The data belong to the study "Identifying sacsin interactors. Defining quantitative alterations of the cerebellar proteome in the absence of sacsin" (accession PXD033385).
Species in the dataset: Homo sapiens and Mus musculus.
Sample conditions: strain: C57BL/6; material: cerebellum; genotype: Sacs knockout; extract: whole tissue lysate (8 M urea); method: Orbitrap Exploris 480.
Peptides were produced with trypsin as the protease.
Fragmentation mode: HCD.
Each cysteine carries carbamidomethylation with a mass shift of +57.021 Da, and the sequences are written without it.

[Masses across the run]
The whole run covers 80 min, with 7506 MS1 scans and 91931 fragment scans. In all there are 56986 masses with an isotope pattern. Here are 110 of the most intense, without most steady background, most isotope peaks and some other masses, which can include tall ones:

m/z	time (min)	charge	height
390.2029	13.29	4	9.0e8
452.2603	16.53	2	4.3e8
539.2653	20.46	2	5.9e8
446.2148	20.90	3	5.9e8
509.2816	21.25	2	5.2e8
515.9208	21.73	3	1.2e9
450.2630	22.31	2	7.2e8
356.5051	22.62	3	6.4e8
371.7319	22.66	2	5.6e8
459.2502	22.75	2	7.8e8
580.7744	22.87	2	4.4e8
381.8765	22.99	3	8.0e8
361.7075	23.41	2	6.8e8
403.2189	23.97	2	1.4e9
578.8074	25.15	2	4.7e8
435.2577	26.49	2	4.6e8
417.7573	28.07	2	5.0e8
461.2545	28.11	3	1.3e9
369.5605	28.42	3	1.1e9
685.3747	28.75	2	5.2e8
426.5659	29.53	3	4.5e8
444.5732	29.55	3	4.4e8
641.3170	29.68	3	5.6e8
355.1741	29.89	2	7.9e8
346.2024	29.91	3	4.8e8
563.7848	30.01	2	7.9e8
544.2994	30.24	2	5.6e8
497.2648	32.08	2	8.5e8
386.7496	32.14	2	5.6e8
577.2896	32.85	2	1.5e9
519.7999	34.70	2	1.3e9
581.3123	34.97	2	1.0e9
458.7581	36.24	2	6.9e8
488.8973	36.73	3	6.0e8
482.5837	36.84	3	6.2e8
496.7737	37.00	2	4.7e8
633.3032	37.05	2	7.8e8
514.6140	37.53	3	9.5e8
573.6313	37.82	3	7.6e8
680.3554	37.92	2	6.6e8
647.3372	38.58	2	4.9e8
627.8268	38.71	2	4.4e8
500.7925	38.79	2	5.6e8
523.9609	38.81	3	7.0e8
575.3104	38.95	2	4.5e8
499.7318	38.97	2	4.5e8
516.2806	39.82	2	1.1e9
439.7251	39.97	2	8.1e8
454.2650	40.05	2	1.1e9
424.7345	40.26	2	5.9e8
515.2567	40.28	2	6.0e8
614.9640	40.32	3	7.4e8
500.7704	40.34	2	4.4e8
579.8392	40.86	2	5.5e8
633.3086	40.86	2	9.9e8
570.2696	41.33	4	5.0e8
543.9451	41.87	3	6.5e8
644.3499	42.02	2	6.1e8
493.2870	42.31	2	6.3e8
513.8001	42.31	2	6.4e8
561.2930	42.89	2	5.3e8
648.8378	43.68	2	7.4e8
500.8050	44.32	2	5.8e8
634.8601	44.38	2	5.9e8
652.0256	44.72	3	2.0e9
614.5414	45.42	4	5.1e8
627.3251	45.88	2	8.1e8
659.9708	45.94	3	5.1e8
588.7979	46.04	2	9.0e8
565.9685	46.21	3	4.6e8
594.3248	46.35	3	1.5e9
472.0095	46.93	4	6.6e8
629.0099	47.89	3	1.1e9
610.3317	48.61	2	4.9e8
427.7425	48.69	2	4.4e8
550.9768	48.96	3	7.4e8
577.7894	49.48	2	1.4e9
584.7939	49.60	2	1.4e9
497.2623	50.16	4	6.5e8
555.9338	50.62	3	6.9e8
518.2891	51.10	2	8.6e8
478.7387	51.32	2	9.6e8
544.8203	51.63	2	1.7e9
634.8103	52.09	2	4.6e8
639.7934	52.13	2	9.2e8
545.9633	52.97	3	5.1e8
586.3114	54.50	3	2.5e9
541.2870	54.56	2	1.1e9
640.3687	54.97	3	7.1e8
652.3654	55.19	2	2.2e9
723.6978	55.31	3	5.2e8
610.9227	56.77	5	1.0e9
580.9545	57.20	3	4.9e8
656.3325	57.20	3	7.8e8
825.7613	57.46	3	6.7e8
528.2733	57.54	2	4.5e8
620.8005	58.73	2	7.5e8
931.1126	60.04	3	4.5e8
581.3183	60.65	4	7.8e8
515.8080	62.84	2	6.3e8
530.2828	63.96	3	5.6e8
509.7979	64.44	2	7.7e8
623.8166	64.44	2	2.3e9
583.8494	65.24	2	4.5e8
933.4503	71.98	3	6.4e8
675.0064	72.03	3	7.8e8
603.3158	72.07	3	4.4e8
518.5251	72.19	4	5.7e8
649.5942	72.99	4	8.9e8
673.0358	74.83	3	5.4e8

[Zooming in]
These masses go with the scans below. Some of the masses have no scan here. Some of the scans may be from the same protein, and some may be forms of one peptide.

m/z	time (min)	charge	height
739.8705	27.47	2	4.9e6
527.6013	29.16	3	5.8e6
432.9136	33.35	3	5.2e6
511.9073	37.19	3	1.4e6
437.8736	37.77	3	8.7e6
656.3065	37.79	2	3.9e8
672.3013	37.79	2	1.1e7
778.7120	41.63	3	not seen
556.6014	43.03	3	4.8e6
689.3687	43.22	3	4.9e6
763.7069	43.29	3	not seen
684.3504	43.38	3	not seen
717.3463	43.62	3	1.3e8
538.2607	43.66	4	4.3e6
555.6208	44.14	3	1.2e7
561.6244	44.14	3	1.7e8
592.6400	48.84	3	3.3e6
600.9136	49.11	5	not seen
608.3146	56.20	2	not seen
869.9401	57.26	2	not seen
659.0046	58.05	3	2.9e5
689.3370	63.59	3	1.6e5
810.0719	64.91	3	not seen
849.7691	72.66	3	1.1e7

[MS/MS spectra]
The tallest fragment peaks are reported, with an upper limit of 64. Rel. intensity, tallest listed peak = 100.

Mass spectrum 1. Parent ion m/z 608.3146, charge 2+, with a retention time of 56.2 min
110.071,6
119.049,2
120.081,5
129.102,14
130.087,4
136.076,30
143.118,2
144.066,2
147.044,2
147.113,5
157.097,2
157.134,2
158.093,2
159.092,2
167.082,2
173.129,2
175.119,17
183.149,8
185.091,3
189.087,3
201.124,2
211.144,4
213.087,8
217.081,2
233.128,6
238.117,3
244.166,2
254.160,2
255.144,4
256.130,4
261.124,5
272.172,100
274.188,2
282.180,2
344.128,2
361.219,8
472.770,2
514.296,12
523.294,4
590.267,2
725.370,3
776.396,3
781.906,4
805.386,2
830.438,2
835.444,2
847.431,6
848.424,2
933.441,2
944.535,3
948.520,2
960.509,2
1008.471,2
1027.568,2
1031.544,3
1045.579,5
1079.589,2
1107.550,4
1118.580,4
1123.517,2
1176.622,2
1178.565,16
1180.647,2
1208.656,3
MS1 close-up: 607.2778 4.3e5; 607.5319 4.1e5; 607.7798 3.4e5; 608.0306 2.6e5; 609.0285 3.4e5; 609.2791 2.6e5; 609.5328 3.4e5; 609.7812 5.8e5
Shortlist:
#1 PSALAFDPELR (prob. 0.90)
From: Lethal(2) giant larvae protein homolog 1 (Llgl1, Q80Y17)
Peak assignments:
120.08	Imm-F
157.10	a2
158.09	y1-NH3
167.08	b2-H2O
175.12	y1
185.09	b2
238.12	b3-H2O
256.13	b3
514.30	y4
776.40	y6
847.43	y7
960.51	y8
1031.54	y9
1118.58	y10

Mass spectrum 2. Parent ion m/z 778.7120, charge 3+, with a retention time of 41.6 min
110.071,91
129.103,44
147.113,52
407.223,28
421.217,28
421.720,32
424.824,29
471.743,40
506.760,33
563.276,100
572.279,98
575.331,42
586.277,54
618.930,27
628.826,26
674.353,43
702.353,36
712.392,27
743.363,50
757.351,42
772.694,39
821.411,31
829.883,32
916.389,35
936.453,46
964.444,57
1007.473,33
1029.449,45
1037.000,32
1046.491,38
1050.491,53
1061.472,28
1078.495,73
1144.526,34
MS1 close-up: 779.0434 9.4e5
Shortlist:
#1 RLTGFHETSNINDFS[Formyl]AGVANR (prob. 0.35)
#2 something unlisted (prob. 0.65)
From: Glutamine synthetase (Glul, P15105), if the peptide is right
Peak assignments:
110.07	Imm-H
421.22	b7²⁺
471.74	b8²⁺
563.28	b10-H2O²⁺
572.28	b10²⁺
575.33	b5
628.83	b11²⁺
702.35	y7
712.39	b6
743.36	b13²⁺
772.69	precursor-H2O³⁺
964.44	y9
1061.47	y10-NH3
1078.50	y10

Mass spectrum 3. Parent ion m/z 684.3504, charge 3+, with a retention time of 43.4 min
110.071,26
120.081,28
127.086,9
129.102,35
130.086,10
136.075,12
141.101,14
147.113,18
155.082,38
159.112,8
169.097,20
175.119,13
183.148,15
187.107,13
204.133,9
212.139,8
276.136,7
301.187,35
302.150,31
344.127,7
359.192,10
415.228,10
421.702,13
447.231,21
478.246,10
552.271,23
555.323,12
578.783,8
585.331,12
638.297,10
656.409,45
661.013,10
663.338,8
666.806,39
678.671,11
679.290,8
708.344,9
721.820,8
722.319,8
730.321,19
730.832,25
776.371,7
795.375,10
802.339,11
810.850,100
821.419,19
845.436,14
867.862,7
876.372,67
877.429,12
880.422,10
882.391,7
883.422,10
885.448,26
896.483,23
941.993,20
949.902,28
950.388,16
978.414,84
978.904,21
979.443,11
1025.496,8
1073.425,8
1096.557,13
Shortlist:
#1 M[Oxidation]KNPFAHLAEPLDAAQPGK (prob. 0.90)
From: Cytoplasmic aconitate hydratase (Aco1, P28271)
Peak assignments:
110.07	Imm-H
120.08	Imm-F
129.10	y1-H2O
130.09	y1-NH3
147.11	y1
187.11	y2-NH3
204.13	y2
212.14	b2-CH4SO
276.14	b2
301.19	y3
421.70	b7²⁺
478.25	b8²⁺
678.67	precursor-NH3³⁺
896.48	y9
1096.56	y11

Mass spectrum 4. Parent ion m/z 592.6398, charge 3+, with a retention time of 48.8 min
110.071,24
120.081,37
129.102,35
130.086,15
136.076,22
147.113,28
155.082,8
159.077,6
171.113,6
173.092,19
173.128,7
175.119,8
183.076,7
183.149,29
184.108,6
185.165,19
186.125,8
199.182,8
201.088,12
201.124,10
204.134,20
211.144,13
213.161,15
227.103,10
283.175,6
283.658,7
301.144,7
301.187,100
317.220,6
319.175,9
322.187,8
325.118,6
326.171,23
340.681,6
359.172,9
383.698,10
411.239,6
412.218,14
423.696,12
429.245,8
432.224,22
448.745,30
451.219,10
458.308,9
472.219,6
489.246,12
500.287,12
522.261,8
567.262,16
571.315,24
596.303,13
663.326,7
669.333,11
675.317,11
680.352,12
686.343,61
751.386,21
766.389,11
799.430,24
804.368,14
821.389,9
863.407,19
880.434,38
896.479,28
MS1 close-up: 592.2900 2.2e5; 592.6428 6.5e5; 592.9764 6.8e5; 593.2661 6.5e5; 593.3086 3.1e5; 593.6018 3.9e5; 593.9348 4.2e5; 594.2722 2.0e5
Relative to scan 3, this peptide measures about 275.13 Da lighter. Shared peaks include scan 3's y1, y2, y3 and y9. Moved by the same mass, divided by the ion's charge: that scan's b8²⁺ to 340.68 (b6²⁺ here).
Shortlist:
#1 NPFAHLAEPLDAAQPGK (prob. 0.99)
From: Cytoplasmic aconitate hydratase (Aco1, P28271)
Peak assignments:
110.07	Imm-H
120.08	Imm-F
129.10	y1-H2O
130.09	y1-NH3
147.11	y1
155.08	int PG
173.09	int AE-CO
183.08	int AE-H2O
183.15	int PL-CO
184.11	a2
186.13	y2-H2O
201.09	int AE
204.13	y2
211.14	int PL
227.10	int EP
283.18	y3-H2O
301.19	y3
322.19	int AHL
326.17	int PLD
340.68	b6²⁺
359.17	b3
412.22	y4-NH3
429.25	y4
448.75	y9²⁺
489.25	b9²⁺
500.29	y5
567.26	b5
571.32	y6
596.30	int PLDAAQ
663.33	b6-NH3
680.35	b6
686.34	y7
751.39	b7
799.43	y8
863.41	b8-NH3
880.43	b8
896.48	y9

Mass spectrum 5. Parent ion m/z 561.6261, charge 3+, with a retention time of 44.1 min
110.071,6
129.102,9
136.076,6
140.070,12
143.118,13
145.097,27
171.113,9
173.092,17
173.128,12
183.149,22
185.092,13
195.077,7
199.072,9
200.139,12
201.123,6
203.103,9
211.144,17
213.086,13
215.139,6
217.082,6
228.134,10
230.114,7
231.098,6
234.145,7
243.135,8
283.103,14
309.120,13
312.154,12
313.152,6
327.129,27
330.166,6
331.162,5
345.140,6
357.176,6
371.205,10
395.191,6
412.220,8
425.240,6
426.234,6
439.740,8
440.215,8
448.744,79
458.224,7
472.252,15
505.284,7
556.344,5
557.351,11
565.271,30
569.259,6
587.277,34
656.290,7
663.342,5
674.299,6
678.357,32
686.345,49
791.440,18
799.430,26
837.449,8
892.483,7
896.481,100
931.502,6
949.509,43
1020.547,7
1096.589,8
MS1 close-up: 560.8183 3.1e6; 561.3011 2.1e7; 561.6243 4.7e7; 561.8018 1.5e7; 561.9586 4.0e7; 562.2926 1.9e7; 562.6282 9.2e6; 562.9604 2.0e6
Shortlist:
#1 ETNLESLPLVDTHSK (prob. 0.99)
From: Vimentin (Vim, P20152)
Peak assignments:
110.07	Imm-H
129.10	y1-H2O
173.13	int SL-CO
183.15	int LP-CO
199.07	int ES-H2O
200.14	int NL-CO
201.12	int SL
203.10	a2
211.14	int LP
213.09	b2-H2O
215.14	int LE-CO
217.08	int ES
228.13	int NL
231.10	b2
234.15	y2
243.14	int LE
312.15	int LES-H2O
327.13	b3-H2O
330.17	int LES
345.14	b3
357.18	int NLE
371.21	y3
425.24	int PLVD
439.74	y8-H2O²⁺
440.22	b4-H2O
448.74	y8²⁺
458.22	b4
472.25	y4
505.28	y9²⁺
569.26	b5-H2O
656.29	b6-H2O
663.34	int PLVDTH
674.30	b6
686.35	y6
799.43	y7
896.48	y8
1096.59	b10

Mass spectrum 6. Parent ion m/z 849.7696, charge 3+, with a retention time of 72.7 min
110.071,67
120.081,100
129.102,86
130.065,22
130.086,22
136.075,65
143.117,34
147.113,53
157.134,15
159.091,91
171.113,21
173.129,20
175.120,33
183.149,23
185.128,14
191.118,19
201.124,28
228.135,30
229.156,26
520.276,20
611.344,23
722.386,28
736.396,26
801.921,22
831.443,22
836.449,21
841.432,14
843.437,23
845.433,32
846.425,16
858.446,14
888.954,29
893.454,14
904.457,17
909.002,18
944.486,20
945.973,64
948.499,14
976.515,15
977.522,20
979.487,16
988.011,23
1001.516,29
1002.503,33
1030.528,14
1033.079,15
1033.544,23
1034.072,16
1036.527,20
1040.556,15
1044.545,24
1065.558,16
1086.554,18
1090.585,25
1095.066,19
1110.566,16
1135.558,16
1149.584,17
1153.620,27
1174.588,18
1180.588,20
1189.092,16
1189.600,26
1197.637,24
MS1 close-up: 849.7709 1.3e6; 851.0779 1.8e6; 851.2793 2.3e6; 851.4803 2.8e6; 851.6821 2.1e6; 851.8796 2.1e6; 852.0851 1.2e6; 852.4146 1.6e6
Shortlist:
#1 GLGMTLSYLFREPATINYPFEK (prob. 0.90)
From: NADH dehydrogenase [ubiquinone] iron-sulfur protein 8, mitochondrial (Ndufs8, Q8K3J1)
Peak assignments:
120.08	Imm-F
129.10	y1-H2O
130.09	y1-NH3
136.08	Imm-Y
143.12	a2
147.11	y1
171.11	b2
228.14	b3
520.28	y4
944.49	y15²⁺
979.49	y16-NH3²⁺
1044.55	y17²⁺
1086.55	y18-NH3²⁺
1095.07	y18²⁺
1180.59	y20-NH3²⁺
1189.09	y20²⁺
1189.60	y20²⁺ isotope

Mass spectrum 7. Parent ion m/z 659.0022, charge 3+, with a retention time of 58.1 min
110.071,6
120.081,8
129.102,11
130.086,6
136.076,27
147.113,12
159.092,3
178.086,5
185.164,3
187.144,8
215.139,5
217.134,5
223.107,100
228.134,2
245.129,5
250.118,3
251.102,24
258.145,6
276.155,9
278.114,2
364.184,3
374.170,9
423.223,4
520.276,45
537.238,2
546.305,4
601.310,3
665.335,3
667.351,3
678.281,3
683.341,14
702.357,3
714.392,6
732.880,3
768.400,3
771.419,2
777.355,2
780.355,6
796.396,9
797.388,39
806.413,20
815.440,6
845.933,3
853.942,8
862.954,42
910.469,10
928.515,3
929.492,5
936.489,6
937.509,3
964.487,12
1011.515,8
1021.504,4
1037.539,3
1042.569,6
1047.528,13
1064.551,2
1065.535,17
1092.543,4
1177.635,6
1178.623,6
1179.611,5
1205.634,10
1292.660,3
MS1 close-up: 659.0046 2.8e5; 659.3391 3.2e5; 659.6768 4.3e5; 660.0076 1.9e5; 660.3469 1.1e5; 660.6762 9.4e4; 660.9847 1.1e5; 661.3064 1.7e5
Shortlist:
#1 SYLFREPATINYPFEK (prob. 0.99)
From: NADH dehydrogenase [ubiquinone] iron-sulfur protein 8, mitochondrial (Ndufs8, Q8K3J1)
Peak assignments:
120.08	Imm-F
129.10	y1-H2O
130.09	y1-NH3
136.08	Imm-Y
147.11	y1
187.14	int TI-CO
215.14	int TI
217.13	int PF-CO
223.11	a2
228.13	int IN
245.13	int PF
250.12	int NY-CO
251.10	b2
258.15	y2-H2O
276.16	y2
278.11	int NY
364.18	b3
374.17	int PFE
423.22	y3
520.28	y4
537.24	int YPFE
546.31	int LFRE
665.34	y5-H2O
667.35	b5
683.34	y5
732.88	y12²⁺
768.40	a6
780.36	y6-NH3
796.40	b6
797.39	y6
806.41	y13²⁺
853.94	y14-H2O²⁺
862.95	y14²⁺
910.47	y7
936.49	a8
964.49	b8
1011.52	y8
1037.54	a9
1047.53	b9-H2O
1064.55	y9-H2O
1065.54	b9
1178.62	b10
1179.61	y10
1292.66	b11

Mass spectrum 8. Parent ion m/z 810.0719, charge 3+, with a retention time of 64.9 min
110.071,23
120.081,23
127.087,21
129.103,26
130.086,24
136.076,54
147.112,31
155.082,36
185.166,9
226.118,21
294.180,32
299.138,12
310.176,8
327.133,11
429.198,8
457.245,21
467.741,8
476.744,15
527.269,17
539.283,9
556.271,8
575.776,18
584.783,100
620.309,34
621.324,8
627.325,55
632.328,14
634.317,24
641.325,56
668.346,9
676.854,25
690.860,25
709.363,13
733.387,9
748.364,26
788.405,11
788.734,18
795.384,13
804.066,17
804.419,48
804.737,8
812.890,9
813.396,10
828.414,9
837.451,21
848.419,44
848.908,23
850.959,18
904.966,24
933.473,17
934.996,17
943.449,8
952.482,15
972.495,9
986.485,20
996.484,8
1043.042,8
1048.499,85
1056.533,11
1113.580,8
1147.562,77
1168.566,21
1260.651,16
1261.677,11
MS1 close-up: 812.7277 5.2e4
Shortlist:
#1 GPAPRETKDTDIVDEAIYYFK (prob. 0.99)
From: Actin-related protein 2/3 complex subunit 3 (Arpc3, Q9JM76)
Peak assignments:
120.08	Imm-F
127.09	a2
129.10	y1-H2O
130.09	y1-NH3
136.08	Imm-Y
147.11	y1
155.08	b2
226.12	b3
294.18	y2
299.14	int YY-CO
327.13	int YY
429.20	int DEAI
457.25	y3
467.74	b9-H2O²⁺
476.74	b9²⁺
527.27	b10²⁺
575.78	b11-H2O²⁺
584.78	b11²⁺
620.31	y4
632.33	b12-H2O²⁺
641.33	b12²⁺
690.86	b13²⁺
709.36	b7
733.39	y5
748.36	b14²⁺
804.07	precursor-H2O³⁺
804.42	y6
812.89	b15²⁺
813.40	b15²⁺ isotope
837.45	b8
848.42	b16²⁺
904.97	b17²⁺
933.47	y7
952.48	b9
986.49	b18²⁺
1048.50	y8
1147.56	y9
1168.57	b11
1260.65	y10

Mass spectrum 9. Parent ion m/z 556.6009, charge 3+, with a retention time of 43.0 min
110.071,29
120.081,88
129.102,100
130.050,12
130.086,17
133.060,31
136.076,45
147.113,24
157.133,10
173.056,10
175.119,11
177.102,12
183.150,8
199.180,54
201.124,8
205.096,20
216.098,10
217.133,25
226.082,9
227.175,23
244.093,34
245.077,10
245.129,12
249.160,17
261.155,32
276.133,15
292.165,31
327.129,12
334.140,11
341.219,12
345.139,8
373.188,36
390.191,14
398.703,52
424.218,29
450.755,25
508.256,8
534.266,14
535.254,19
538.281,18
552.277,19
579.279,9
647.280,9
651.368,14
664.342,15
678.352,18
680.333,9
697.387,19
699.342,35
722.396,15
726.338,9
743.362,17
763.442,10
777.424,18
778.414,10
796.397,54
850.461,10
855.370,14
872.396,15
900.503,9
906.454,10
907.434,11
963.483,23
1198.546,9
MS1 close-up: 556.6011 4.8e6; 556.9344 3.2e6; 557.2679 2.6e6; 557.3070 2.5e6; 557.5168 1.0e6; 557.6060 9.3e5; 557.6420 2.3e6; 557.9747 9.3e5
Shortlist:
#1 LLNETGDEPFQYKN (prob. 0.99)
From: Glutamine synthetase (Glul, P15105)
Peak assignments:
120.08	Imm-F
133.06	y1
136.08	Imm-Y
173.06	int GD
199.18	a2
216.10	int NE-CO
217.13	int PF-CO
226.08	int NE-H2O
227.18	b2
244.09	int NE
245.08	int DE
245.13	int PF
261.16	y2
276.13	int FQ
292.17	int YK
327.13	int NET-H2O
341.22	b3
345.14	int NET
373.19	int PFQ
390.19	y6-NH3²⁺
398.70	y6²⁺
424.22	y3
534.27	y4-H2O
535.25	y4-NH3
552.28	y4
664.34	int PFQYK
699.34	y5
743.36	b7
796.40	y6
855.37	b8-NH3
872.40	b8
907.43	y7-H2O
1198.55	y10

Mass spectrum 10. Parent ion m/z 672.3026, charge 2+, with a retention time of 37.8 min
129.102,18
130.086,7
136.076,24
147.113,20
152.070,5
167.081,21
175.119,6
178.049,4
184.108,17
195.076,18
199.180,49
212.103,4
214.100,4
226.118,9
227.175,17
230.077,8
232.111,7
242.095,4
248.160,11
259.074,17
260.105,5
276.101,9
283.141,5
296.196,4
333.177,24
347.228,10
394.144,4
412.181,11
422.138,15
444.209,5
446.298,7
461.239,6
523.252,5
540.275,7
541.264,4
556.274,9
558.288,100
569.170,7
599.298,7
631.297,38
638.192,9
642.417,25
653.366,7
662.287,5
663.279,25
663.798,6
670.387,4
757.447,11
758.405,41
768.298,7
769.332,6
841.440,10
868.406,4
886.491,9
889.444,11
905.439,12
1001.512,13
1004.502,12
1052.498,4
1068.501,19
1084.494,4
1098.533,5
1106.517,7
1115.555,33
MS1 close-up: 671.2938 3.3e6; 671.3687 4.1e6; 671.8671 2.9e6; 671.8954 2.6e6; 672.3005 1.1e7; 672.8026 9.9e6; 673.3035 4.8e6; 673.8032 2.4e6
Shortlist:
#1 QM[Oxidation]YM[Oxidation]SLPQGEK (prob. 0.99)
From: Glutamine synthetase (Glul, P15105)
Peak assignments:
129.10	y1-H2O
130.09	y1-NH3
136.08	Imm-Y
147.11	y1
212.10	b2-CH4SO
259.07	b2-NH3
276.10	b2
283.14	int PQG
333.18	y3
412.18	int PQGE
422.14	b3-NH3
444.21	y4-NH3
461.24	y4
540.28	y5-H2O
541.26	y5-NH3
558.29	y5
569.17	b4-NH3
653.37	y6-H2O
758.41	y7
768.30	b6-H2O
841.44	y8-CH4SO
905.44	y8
1004.50	y9-CH4SO
1068.50	y9
Another precursor seems to contribute: LLNDEDPVVVTK (2+), giving b2 227.18, y2 248.16, y3 347.23, y4 446.30, y6 642.42, y7 757.45, y8 886.49, y9 1001.51, y10 1115.56

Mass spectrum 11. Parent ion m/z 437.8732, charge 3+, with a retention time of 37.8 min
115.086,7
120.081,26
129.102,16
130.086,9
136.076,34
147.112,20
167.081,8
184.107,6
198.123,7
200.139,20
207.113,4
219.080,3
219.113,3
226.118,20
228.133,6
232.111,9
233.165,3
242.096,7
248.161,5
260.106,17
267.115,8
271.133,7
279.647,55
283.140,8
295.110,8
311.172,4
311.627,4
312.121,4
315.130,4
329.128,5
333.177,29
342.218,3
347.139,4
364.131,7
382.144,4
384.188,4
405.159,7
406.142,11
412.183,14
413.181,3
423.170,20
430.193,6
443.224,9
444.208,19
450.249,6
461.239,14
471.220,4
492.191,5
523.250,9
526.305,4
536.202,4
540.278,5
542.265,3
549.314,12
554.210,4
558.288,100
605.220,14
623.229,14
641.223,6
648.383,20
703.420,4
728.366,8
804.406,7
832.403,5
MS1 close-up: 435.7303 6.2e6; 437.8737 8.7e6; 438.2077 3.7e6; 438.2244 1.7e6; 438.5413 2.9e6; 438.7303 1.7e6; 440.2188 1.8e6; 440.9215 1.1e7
Against scan 10, this peptide measures about 31.99 Da lighter. Recurring here: scan 10's y1, y3, y4 and y5.
Shortlist:
#1 QMYMSLPQGEK (prob. 0.99)
From: Glutamine synthetase (Glul, P15105)
Peak assignments:
129.10	y1-H2O
130.09	y1-NH3
136.08	Imm-Y
147.11	y1
198.12	int PQ-CO
219.08	int MS
226.12	int PQ
232.11	a2
242.10	b2-H2O
260.11	b2
267.12	int MY-CO
271.13	y5-NH3²⁺
279.65	y5²⁺
283.14	int PQG
295.11	int MY
315.13	int QGE
333.18	y3
364.13	int YMS-H2O
382.14	int YMS
405.16	b3-H2O
406.14	b3-NH3
412.18	int PQGE
423.17	b3
443.22	y4-H2O
444.21	y4-NH3
461.24	y4
536.20	b4-H2O
540.28	y5-H2O
554.21	b4
558.29	y5
623.23	b5-H2O

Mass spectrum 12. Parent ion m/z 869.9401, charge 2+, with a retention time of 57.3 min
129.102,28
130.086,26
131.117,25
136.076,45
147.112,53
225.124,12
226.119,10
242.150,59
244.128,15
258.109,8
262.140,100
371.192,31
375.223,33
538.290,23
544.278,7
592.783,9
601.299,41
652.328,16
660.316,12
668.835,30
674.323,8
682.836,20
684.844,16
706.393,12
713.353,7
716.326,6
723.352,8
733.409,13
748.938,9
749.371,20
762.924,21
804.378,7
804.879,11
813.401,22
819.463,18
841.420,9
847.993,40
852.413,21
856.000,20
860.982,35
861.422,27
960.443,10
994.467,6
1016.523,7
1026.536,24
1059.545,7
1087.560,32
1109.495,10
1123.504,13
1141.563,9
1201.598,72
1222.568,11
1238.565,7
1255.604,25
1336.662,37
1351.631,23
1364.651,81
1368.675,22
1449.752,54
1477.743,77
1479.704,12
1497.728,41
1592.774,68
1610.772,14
Shortlist:
#1 LQELNDRFANYIDK (prob. 0.99)
From: Vimentin (Vim, P20152)
Peak assignments:
129.10	y1-H2O
130.09	y1-NH3
136.08	Imm-Y
147.11	y1
225.12	b2-NH3
242.15	b2
244.13	y2-H2O
258.11	int QE
262.14	y2
371.19	b3
375.22	y3
538.29	y4
544.28	b9²⁺
592.78	b10-NH3²⁺
601.30	b10²⁺
652.33	y5
674.32	b11-NH3²⁺
682.84	b11²⁺
684.84	y11²⁺
713.35	b6
749.37	y12²⁺
804.88	y13-NH3²⁺
813.40	y13²⁺
852.41	b7-NH3
861.42	precursor-NH3²⁺
1016.52	b8
1026.54	y8
1087.56	b9
1141.56	y9
1201.60	b10
1238.57	y10-NH3
1255.60	y10
1336.66	a11
1364.65	b11
1368.68	y11
1449.75	a12
1477.74	b12
1479.70	y12-H2O
1497.73	y12
1592.77	b13

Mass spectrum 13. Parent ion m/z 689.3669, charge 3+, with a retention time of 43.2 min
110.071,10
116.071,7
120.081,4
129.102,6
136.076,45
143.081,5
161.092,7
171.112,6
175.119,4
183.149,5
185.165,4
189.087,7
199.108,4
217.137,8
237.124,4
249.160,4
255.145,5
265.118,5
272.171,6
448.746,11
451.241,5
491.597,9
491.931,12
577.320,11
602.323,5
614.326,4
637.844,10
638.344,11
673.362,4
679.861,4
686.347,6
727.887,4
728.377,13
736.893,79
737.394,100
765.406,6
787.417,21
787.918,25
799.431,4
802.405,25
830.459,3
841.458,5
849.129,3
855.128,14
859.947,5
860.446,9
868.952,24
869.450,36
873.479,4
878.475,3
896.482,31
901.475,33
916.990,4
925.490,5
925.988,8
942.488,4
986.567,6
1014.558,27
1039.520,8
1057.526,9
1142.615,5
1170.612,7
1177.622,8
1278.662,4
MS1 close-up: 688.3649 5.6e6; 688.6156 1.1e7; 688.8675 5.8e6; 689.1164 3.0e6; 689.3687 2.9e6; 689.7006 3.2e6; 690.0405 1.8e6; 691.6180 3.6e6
Against scan 5, this peptide measures about 383.22 Da heavier. Shared peaks include that scan's y6, y7, y8 and y8²⁺. Moved by the same mass: scan 5's b2 to 614.33 (b5 here), b4 to 841.46 (b7 here), b6 to 1057.53 (b9 here).
Shortlist:
#1 NLRETNLESLPLVDTHSK (prob. 0.90)
From: Vimentin (Vim, P20152)
Peak assignments:
110.07	Imm-H
129.10	y1-H2O
448.75	y8²⁺
614.33	b5
686.35	y6
799.43	y7
841.46	b7
878.48	y8-H2O
896.48	y8
1039.52	b9-H2O
1057.53	b9
1142.62	a10
1170.61	b10

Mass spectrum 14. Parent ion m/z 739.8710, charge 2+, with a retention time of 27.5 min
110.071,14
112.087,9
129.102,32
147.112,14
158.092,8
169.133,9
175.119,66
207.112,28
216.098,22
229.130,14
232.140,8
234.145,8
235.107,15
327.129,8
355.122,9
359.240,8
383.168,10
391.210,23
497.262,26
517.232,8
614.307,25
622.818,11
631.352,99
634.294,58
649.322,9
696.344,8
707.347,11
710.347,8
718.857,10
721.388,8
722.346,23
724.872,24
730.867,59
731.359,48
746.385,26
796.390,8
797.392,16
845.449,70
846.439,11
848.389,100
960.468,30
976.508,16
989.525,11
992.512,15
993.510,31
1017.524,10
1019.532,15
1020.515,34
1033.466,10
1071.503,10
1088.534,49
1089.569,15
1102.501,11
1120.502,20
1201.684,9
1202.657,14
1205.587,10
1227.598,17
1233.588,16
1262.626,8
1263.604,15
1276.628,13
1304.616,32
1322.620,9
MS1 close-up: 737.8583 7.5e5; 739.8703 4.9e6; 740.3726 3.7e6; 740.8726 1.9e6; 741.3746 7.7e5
Shortlist:
#1 SFRQDVDNASLAR (prob. 0.99)
From: Vimentin (Vim, P20152)
Peak assignments:
112.09	Imm-R-NH3
158.09	y1-NH3
175.12	y1
207.11	a2
229.13	y2-NH3
235.11	b2
359.24	y3
391.21	b3
517.23	b9²⁺
614.31	y11-NH3²⁺
622.82	y11²⁺
631.35	y6
634.29	b5
696.34	y12²⁺
730.87	precursor-H2O²⁺
731.36	precursor-NH3²⁺
746.39	y7
845.45	y8
848.39	b7
960.47	y9
1033.47	b9
1071.50	y10-NH3
1088.53	y10
1102.50	b10-H2O
1120.50	b10
1205.59	a11
1227.60	y11-NH3
1233.59	b11
1276.63	a12
1304.62	b12

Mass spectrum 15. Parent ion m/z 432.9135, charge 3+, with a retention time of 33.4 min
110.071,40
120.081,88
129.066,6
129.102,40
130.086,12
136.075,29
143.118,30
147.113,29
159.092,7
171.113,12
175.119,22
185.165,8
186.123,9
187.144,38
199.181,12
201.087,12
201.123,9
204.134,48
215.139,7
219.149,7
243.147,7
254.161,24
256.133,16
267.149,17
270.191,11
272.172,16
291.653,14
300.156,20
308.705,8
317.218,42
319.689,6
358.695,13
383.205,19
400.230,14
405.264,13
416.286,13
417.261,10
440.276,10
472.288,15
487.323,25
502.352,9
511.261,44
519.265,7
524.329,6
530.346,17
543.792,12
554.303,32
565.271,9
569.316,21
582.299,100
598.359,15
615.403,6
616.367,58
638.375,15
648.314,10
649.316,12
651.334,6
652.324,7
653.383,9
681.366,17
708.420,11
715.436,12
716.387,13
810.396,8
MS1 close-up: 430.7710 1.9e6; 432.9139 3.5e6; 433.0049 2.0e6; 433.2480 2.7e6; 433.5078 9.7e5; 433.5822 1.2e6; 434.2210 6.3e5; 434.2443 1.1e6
Shortlist:
#1 RPEQAVEAVLGK (prob. 0.99)
From: Lethal(2) giant larvae protein homolog 1 (Llgl1, Q80Y17)
Peak assignments:
129.10	y1-H2O
130.09	y1-NH3
143.12	int AV-CO
147.11	y1
171.11	int AV
186.12	y2-H2O
201.09	int EA
204.13	y2
254.16	b2
256.13	b4²⁺
291.65	b5²⁺
300.16	int AVE
317.22	y3
383.21	b3
416.29	y4
487.32	y5
511.26	b4
554.30	a5
565.27	b5-NH3
582.30	b5
598.36	y6-H2O
616.37	y6
681.37	b6
715.44	y7

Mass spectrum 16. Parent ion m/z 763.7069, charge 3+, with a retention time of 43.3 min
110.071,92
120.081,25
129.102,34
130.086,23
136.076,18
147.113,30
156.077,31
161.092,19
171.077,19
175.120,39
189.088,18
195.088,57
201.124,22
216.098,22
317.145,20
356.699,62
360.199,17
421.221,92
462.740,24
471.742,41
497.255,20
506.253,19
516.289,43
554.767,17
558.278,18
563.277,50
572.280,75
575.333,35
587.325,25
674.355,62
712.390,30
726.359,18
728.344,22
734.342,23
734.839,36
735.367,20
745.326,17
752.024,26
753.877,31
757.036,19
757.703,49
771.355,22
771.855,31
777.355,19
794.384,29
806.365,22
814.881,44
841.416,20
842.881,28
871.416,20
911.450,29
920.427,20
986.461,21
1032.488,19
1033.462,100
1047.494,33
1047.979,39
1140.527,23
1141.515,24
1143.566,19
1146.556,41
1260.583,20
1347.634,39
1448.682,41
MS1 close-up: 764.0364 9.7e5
Shortlist:
#1 RLTGFHETSNIN[Ammonia-loss]DFSAGVANR (prob. 0.75)
#2 something unlisted (prob. 0.25)
From: Glutamine synthetase (Glul, P15105), if the peptide is right
Peak assignments:
110.07	Imm-H
120.08	Imm-F
161.09	int TS-CO
171.08	int TS-H2O
175.12	y1
189.09	int TS
216.10	int SAG
356.70	b6²⁺
360.20	y3
421.22	b7²⁺
462.74	b8-H2O²⁺
471.74	b8²⁺
506.25	b9-H2O²⁺
516.29	y5
563.28	b10-H2O²⁺
572.28	b10²⁺
575.33	b5
587.33	y6
674.36	y7
712.39	b6
734.84	b13²⁺
757.70	precursor-H2O³⁺
841.42	b7
842.88	b15-H2O²⁺
1033.46	y10
1143.57	b10
1146.56	y11
1260.58	y12
1347.63	y13
1448.68	y14

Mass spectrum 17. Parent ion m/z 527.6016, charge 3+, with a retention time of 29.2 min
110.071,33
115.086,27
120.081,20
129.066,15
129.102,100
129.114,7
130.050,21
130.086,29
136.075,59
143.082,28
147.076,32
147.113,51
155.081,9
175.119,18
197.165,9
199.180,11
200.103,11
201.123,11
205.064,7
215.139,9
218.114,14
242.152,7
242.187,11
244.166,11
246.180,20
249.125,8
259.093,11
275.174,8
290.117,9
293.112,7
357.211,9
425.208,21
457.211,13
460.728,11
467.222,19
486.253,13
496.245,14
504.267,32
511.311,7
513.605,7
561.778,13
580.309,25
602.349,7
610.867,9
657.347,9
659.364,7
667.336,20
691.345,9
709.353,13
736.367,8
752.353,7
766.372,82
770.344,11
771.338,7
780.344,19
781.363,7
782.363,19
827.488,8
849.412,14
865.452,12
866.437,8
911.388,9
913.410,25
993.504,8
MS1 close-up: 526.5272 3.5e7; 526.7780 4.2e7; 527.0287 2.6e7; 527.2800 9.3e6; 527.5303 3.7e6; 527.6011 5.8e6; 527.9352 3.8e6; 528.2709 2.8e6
Shortlist:
#1 KLHDEEIQELQAQ (prob. 0.90)
From: Vimentin (Vim, P20152)
Peak assignments:
110.07	Imm-H
129.07	y1-H2O
130.05	y1-NH3
147.08	y1
200.10	y2-H2O
218.11	y2
242.19	b2
561.78	b9²⁺
709.35	b12-NH3²⁺
752.35	b6
865.45	b7
993.50	b8

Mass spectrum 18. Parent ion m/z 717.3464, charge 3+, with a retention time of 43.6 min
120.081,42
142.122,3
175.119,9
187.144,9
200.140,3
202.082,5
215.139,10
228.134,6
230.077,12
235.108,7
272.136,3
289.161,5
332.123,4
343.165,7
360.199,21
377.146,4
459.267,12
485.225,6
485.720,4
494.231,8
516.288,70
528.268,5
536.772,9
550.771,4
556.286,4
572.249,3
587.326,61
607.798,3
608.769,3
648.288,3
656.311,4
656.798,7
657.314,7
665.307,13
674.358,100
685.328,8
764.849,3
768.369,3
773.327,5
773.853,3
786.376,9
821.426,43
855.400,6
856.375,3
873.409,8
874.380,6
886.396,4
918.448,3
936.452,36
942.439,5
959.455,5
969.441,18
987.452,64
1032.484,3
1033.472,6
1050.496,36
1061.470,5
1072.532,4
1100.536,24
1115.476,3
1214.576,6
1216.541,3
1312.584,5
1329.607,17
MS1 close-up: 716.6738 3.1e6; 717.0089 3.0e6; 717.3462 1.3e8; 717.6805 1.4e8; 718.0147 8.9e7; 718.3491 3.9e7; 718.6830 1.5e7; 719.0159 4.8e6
Shortlist:
#1 LTGFHETSNINDFSAGVANR (prob. 0.99)
From: Glutamine synthetase (Glul, P15105)
Peak assignments:
120.08	Imm-F
175.12	y1
187.14	a2
200.14	int NI-CO
202.08	int SN
215.14	b2
228.13	int NI
230.08	int ND
235.11	int FS
272.14	y2-NH3
289.16	y2
343.17	b6²⁺
360.20	y3
377.15	int NDF
459.27	y4
485.23	b9-H2O²⁺
485.72	b9-NH3²⁺
494.23	b9²⁺
516.29	y5
550.77	b10²⁺
556.29	b5
587.33	y6
607.80	b11²⁺
656.80	b12-NH3²⁺
665.31	b12²⁺
674.36	y7
685.33	b6
768.37	b7-H2O
786.38	b7
821.43	y8
855.40	b8-H2O
873.41	b8
918.45	y9-H2O
936.45	y9
959.46	a9
969.44	b9-H2O
987.45	b9
1032.48	y10-H2O
1033.47	y10-NH3
1050.50	y10
1100.54	b10
1214.58	b11
1312.58	b12-NH3
1329.61	b12

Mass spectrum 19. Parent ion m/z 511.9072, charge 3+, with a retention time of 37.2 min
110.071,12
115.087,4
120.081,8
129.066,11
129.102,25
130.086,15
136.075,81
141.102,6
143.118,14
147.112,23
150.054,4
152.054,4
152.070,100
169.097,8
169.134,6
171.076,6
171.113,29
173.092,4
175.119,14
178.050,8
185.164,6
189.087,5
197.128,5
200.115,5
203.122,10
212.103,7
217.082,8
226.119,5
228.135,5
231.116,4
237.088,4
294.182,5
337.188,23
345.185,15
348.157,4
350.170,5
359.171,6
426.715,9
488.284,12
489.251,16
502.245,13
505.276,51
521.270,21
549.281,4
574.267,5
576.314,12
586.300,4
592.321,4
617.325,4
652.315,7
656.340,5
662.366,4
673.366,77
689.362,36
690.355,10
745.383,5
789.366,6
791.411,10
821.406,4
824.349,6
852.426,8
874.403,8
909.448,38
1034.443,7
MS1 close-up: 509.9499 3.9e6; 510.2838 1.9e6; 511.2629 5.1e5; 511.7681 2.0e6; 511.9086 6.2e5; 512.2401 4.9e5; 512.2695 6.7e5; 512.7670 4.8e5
Shortlist:
#1 TDAVINMHTFNDR (prob. 0.90)
From: Glutamate receptor ionotropic, kainate 3 (Grik3, B1AS29)
Peak assignments:
110.07	Imm-H
120.08	Imm-F
175.12	y1
189.09	a2
217.08	b2
574.27	y9²⁺
652.32	y5
789.37	y6
1034.44	y8

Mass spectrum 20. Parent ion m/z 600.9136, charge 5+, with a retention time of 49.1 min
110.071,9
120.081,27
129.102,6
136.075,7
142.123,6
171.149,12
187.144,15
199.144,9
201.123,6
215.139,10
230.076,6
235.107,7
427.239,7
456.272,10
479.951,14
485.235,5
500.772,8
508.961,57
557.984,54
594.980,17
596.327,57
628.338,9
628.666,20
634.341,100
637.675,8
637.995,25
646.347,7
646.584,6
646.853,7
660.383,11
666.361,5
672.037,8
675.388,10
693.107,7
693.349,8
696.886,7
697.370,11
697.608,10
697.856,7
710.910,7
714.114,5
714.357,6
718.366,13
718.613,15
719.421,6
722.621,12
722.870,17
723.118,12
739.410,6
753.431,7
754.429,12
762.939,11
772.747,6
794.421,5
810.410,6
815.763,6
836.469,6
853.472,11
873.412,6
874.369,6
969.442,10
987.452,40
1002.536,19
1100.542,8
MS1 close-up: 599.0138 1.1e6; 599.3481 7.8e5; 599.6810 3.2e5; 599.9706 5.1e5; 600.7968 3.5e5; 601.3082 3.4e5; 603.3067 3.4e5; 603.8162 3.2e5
Compared with scan 18, this peptide measures about 850.51 Da heavier. The peaks in common include scan 18's b2, b8, b9 and b10.
Shortlist:
#1 LTGFHETSNINDFSAGVANRGASIRIPR (prob. 0.90)
From: Glutamine synthetase (Glul, P15105)
Peak assignments:
110.07	Imm-H
120.08	Imm-F
187.14	a2
201.12	int SI
215.14	b2
230.08	int ND
235.11	int FS
456.27	y13³⁺
479.95	y14³⁺
508.96	y15³⁺
557.98	y16³⁺
596.33	y17³⁺
634.34	y18³⁺
672.04	y19³⁺
675.39	y13-NH3²⁺
710.91	y14-NH3²⁺
719.42	y14²⁺
754.43	y15-NH3²⁺
762.94	y15²⁺
772.75	y22³⁺
815.76	y23³⁺
836.47	y16²⁺
873.41	b8
969.44	b9-H2O
987.45	b9
1100.54	b10

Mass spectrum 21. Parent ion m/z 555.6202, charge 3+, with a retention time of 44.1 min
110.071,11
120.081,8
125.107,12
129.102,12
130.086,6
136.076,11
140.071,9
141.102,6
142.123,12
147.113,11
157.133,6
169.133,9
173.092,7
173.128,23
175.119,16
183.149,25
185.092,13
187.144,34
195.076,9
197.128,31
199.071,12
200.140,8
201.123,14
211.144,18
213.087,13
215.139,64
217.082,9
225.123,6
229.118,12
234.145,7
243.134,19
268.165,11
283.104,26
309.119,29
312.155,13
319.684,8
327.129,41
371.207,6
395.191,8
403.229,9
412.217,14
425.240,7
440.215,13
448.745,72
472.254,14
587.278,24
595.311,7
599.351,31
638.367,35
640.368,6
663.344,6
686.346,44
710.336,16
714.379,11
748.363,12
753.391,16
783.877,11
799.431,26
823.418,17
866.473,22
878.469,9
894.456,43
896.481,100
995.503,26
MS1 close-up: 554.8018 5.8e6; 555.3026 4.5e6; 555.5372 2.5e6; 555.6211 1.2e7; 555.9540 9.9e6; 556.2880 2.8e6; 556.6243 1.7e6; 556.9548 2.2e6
Compared with scan 5, the neutral mass is about 18.02 Da lighter. The peaks in common include scan 5's y2, y3, y4, y6, y7, y8 and y8²⁺. Moved by the same mass: that scan's b2 to 213.09, b3 to 327.13, b4 to 440.22.
Shortlist:
#1 ET[Dehydrated]NLESLPLVDTHSK (prob. 0.60)
#2 E[Dehydrated]TNLESLPLVDTHSK (prob. 0.25)
#3 something unlisted (prob. 0.15)
The doubt is over which residue is modified.
From: Vimentin (Vim, P20152), if the peptide is right
Peak assignments (best match):
110.07	Imm-H
129.10	y1-H2O
130.09	y1-NH3
147.11	y1
185.09	a2
195.08	b2-H2O
213.09	b2
234.15	y2
309.12	b3-H2O
327.13	b3
371.21	y3
412.22	a4
425.24	int PLVD
440.22	b4
448.75	y8²⁺
472.25	y4
587.28	y5
663.34	int PLVDTH
686.35	y6
799.43	y7
878.47	y8-H2O
896.48	y8

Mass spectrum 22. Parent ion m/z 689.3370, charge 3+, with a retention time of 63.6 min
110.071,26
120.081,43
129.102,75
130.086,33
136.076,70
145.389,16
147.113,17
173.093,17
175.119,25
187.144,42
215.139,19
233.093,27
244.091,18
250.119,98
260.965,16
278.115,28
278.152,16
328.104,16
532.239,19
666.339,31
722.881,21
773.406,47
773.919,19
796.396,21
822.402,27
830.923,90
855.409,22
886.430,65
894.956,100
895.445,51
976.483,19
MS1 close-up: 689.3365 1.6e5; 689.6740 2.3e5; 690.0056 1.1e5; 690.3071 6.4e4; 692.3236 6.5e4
Shortlist:
#1 NYQDTIGRLQDEIQNMK (prob. 0.99)
From: Vimentin (Vim, P20152)
Peak assignments:
129.10	y1-H2O
130.09	y1-NH3
136.08	Imm-Y
147.11	y1
187.14	int TI-CO
215.14	int TI
244.09	int QD
250.12	a2
278.12	b2
278.15	y2
666.34	y11²⁺
722.88	y12²⁺
773.41	y13²⁺
822.40	y14-NH3²⁺
830.92	y14²⁺
886.43	b15-NH3²⁺
894.96	y15²⁺
976.48	y16²⁺

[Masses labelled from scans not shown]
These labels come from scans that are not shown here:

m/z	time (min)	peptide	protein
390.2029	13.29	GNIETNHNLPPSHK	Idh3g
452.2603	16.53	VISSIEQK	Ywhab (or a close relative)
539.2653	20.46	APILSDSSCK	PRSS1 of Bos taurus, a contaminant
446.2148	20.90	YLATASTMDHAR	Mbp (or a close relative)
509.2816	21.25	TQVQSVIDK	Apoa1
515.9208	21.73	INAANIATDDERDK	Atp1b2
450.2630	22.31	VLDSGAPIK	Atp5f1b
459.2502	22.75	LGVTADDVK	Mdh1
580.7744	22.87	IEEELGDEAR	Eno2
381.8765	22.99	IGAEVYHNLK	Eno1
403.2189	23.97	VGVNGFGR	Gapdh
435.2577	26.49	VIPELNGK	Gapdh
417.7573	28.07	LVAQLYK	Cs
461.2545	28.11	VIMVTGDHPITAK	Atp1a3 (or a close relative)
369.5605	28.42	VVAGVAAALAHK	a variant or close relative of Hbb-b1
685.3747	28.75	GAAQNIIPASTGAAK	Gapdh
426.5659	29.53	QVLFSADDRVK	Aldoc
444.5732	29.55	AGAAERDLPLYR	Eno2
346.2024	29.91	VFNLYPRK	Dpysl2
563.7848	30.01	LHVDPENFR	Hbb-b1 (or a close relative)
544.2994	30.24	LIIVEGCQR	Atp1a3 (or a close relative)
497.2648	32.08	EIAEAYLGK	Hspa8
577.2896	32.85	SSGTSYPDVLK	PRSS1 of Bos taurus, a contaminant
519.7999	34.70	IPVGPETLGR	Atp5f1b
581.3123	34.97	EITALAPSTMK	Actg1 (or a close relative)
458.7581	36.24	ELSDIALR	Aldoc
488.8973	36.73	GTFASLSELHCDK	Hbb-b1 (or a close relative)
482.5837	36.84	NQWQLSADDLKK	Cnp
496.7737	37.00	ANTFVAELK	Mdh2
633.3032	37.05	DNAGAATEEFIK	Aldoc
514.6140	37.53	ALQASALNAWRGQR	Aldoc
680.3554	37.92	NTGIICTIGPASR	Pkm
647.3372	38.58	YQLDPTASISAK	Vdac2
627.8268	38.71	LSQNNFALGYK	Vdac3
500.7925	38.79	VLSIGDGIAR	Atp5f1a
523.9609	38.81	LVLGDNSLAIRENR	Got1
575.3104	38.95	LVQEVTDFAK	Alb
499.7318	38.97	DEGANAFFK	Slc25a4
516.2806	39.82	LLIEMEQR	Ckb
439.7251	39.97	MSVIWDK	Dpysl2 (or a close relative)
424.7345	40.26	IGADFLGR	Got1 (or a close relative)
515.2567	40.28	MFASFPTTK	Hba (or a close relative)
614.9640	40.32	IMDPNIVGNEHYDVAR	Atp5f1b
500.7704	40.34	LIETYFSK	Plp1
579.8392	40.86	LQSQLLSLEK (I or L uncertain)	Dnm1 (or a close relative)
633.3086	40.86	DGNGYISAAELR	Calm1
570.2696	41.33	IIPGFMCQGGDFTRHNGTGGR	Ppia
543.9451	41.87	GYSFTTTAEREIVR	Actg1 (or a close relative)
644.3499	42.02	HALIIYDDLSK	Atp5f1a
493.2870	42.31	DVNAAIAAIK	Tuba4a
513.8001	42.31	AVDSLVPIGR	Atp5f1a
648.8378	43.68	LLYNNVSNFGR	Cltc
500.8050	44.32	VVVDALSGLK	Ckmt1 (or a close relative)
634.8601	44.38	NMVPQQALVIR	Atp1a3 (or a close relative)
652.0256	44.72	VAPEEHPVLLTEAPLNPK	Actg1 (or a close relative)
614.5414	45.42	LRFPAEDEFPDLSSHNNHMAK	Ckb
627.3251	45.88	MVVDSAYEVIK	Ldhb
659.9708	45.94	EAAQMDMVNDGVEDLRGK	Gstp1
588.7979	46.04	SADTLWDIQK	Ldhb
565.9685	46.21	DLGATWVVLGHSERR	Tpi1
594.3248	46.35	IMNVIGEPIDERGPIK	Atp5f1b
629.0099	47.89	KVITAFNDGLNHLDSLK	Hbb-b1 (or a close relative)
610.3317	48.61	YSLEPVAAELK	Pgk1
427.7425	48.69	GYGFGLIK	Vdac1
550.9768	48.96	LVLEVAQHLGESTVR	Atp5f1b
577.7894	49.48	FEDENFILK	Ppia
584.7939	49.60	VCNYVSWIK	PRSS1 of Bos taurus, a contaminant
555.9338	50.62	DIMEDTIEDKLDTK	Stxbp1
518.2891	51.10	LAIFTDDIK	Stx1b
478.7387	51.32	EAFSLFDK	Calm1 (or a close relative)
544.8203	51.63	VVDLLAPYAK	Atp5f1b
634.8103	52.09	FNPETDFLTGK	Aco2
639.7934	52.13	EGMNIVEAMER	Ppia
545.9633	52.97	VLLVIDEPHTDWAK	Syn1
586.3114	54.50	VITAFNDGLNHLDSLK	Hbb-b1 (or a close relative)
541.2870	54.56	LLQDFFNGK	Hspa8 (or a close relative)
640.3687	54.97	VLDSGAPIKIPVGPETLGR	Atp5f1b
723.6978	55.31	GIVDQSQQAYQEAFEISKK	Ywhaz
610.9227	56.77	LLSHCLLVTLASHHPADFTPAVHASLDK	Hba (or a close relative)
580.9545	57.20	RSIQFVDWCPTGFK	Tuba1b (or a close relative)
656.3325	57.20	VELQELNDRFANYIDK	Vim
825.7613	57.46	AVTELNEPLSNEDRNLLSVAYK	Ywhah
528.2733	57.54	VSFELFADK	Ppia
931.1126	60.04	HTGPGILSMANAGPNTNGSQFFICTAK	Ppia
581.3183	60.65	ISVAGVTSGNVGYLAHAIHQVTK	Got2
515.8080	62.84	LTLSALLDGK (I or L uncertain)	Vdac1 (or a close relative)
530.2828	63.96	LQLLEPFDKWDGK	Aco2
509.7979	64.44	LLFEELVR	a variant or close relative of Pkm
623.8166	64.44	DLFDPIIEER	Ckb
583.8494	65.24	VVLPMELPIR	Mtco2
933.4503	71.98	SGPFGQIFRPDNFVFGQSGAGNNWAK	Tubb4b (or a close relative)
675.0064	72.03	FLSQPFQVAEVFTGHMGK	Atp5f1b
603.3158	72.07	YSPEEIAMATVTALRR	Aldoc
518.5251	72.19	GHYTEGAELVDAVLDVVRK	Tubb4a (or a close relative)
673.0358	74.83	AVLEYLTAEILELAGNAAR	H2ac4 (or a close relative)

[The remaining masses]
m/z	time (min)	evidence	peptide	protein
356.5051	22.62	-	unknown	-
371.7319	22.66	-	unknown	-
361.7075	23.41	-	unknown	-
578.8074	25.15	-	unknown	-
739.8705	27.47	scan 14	SFRQDVDNASLAR	Vim
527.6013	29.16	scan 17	KLHDEEIQELQAQ	Vim
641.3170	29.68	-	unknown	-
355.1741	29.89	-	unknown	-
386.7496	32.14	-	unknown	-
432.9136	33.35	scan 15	RPEQAVEAVLGK	Llgl1
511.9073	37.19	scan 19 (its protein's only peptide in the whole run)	TDAVINMHTFNDR	Grik3 (rests on one peptide)
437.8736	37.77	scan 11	QMYMSLPQGEK	Glul
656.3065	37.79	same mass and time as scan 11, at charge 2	QMYMSLPQGEK	Glul
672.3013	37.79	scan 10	QM[Oxidation]YM[Oxidation]SLPQGEK	Glul
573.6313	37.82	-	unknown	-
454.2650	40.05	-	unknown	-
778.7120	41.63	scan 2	RLTGFHETSNINDFS[Formyl]AGVANR (only a guess)	Glul, if the peptide is right
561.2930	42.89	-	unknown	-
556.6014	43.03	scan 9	LLNETGDEPFQYKN	Glul
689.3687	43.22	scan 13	NLRETNLESLPLVDTHSK	Vim
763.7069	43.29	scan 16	RLTGFHETSNIN[Ammonia-loss]DFSAGVANR (uncertain)	Glul, if the peptide is right
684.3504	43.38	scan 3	M[Oxidation]KNPFAHLAEPLDAAQPGK	Aco1
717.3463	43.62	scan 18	LTGFHETSNINDFSAGVANR	Glul
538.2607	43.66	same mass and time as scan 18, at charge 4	LTGFHETSNINDFSAGVANR	Glul
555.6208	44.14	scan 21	ET[Dehydrated]NLESLPLVDTHSK (uncertain)	Vim, if the peptide is right
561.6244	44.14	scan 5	ETNLESLPLVDTHSK	Vim
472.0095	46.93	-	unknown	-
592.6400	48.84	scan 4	NPFAHLAEPLDAAQPGK	Aco1
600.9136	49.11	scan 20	LTGFHETSNINDFSAGVANRGASIRIPR	Glul
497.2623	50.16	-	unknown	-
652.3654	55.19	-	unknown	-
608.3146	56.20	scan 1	PSALAFDPELR	Llgl1
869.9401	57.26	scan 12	LQELNDRFANYIDK	Vim
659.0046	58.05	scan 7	SYLFREPATINYPFEK	Ndufs8
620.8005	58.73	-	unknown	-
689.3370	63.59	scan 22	NYQDTIGRLQDEIQNMK	Vim
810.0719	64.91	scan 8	GPAPRETKDTDIVDEAIYYFK	Arpc3
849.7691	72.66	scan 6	GLGMTLSYLFREPATINYPFEK	Ndufs8
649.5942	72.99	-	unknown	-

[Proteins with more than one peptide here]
- Scans 1 and 15: 2 peptides of Lethal(2) giant larvae protein homolog 1 (Llgl1, Q80Y17). These scans cover residues 37-47 and 768-779 of its 1036 residues.
- Scans 3 and 4: 2 peptides of Cytoplasmic aconitate hydratase (Aco1, P28271). These scans cover residues 1-19 of its 889 residues.
- Scans 5, 12, 13, 14, 17 and 22: 6 peptides of Vimentin (Vim, P20152). These scans cover residues 107-120, 205-217, 236-248, 357-373 and 422-439 of its 466 residues. Scan 21 may belong here too.
- Scans 6 and 7: 2 peptides of NADH dehydrogenase [ubiquinone] iron-sulfur protein 8, mitochondrial (Ndufs8, Q8K3J1). These scans cover residues 69-90 of its 212 residues.
- Scans 9, 10, 11, 18 and 20: 4 peptides of Glutamine synthetase (Glul, P15105). These scans cover residues 15-25, 300-327 and 360-373 of its 373 residues. Scans 2 and 16 may belong here too.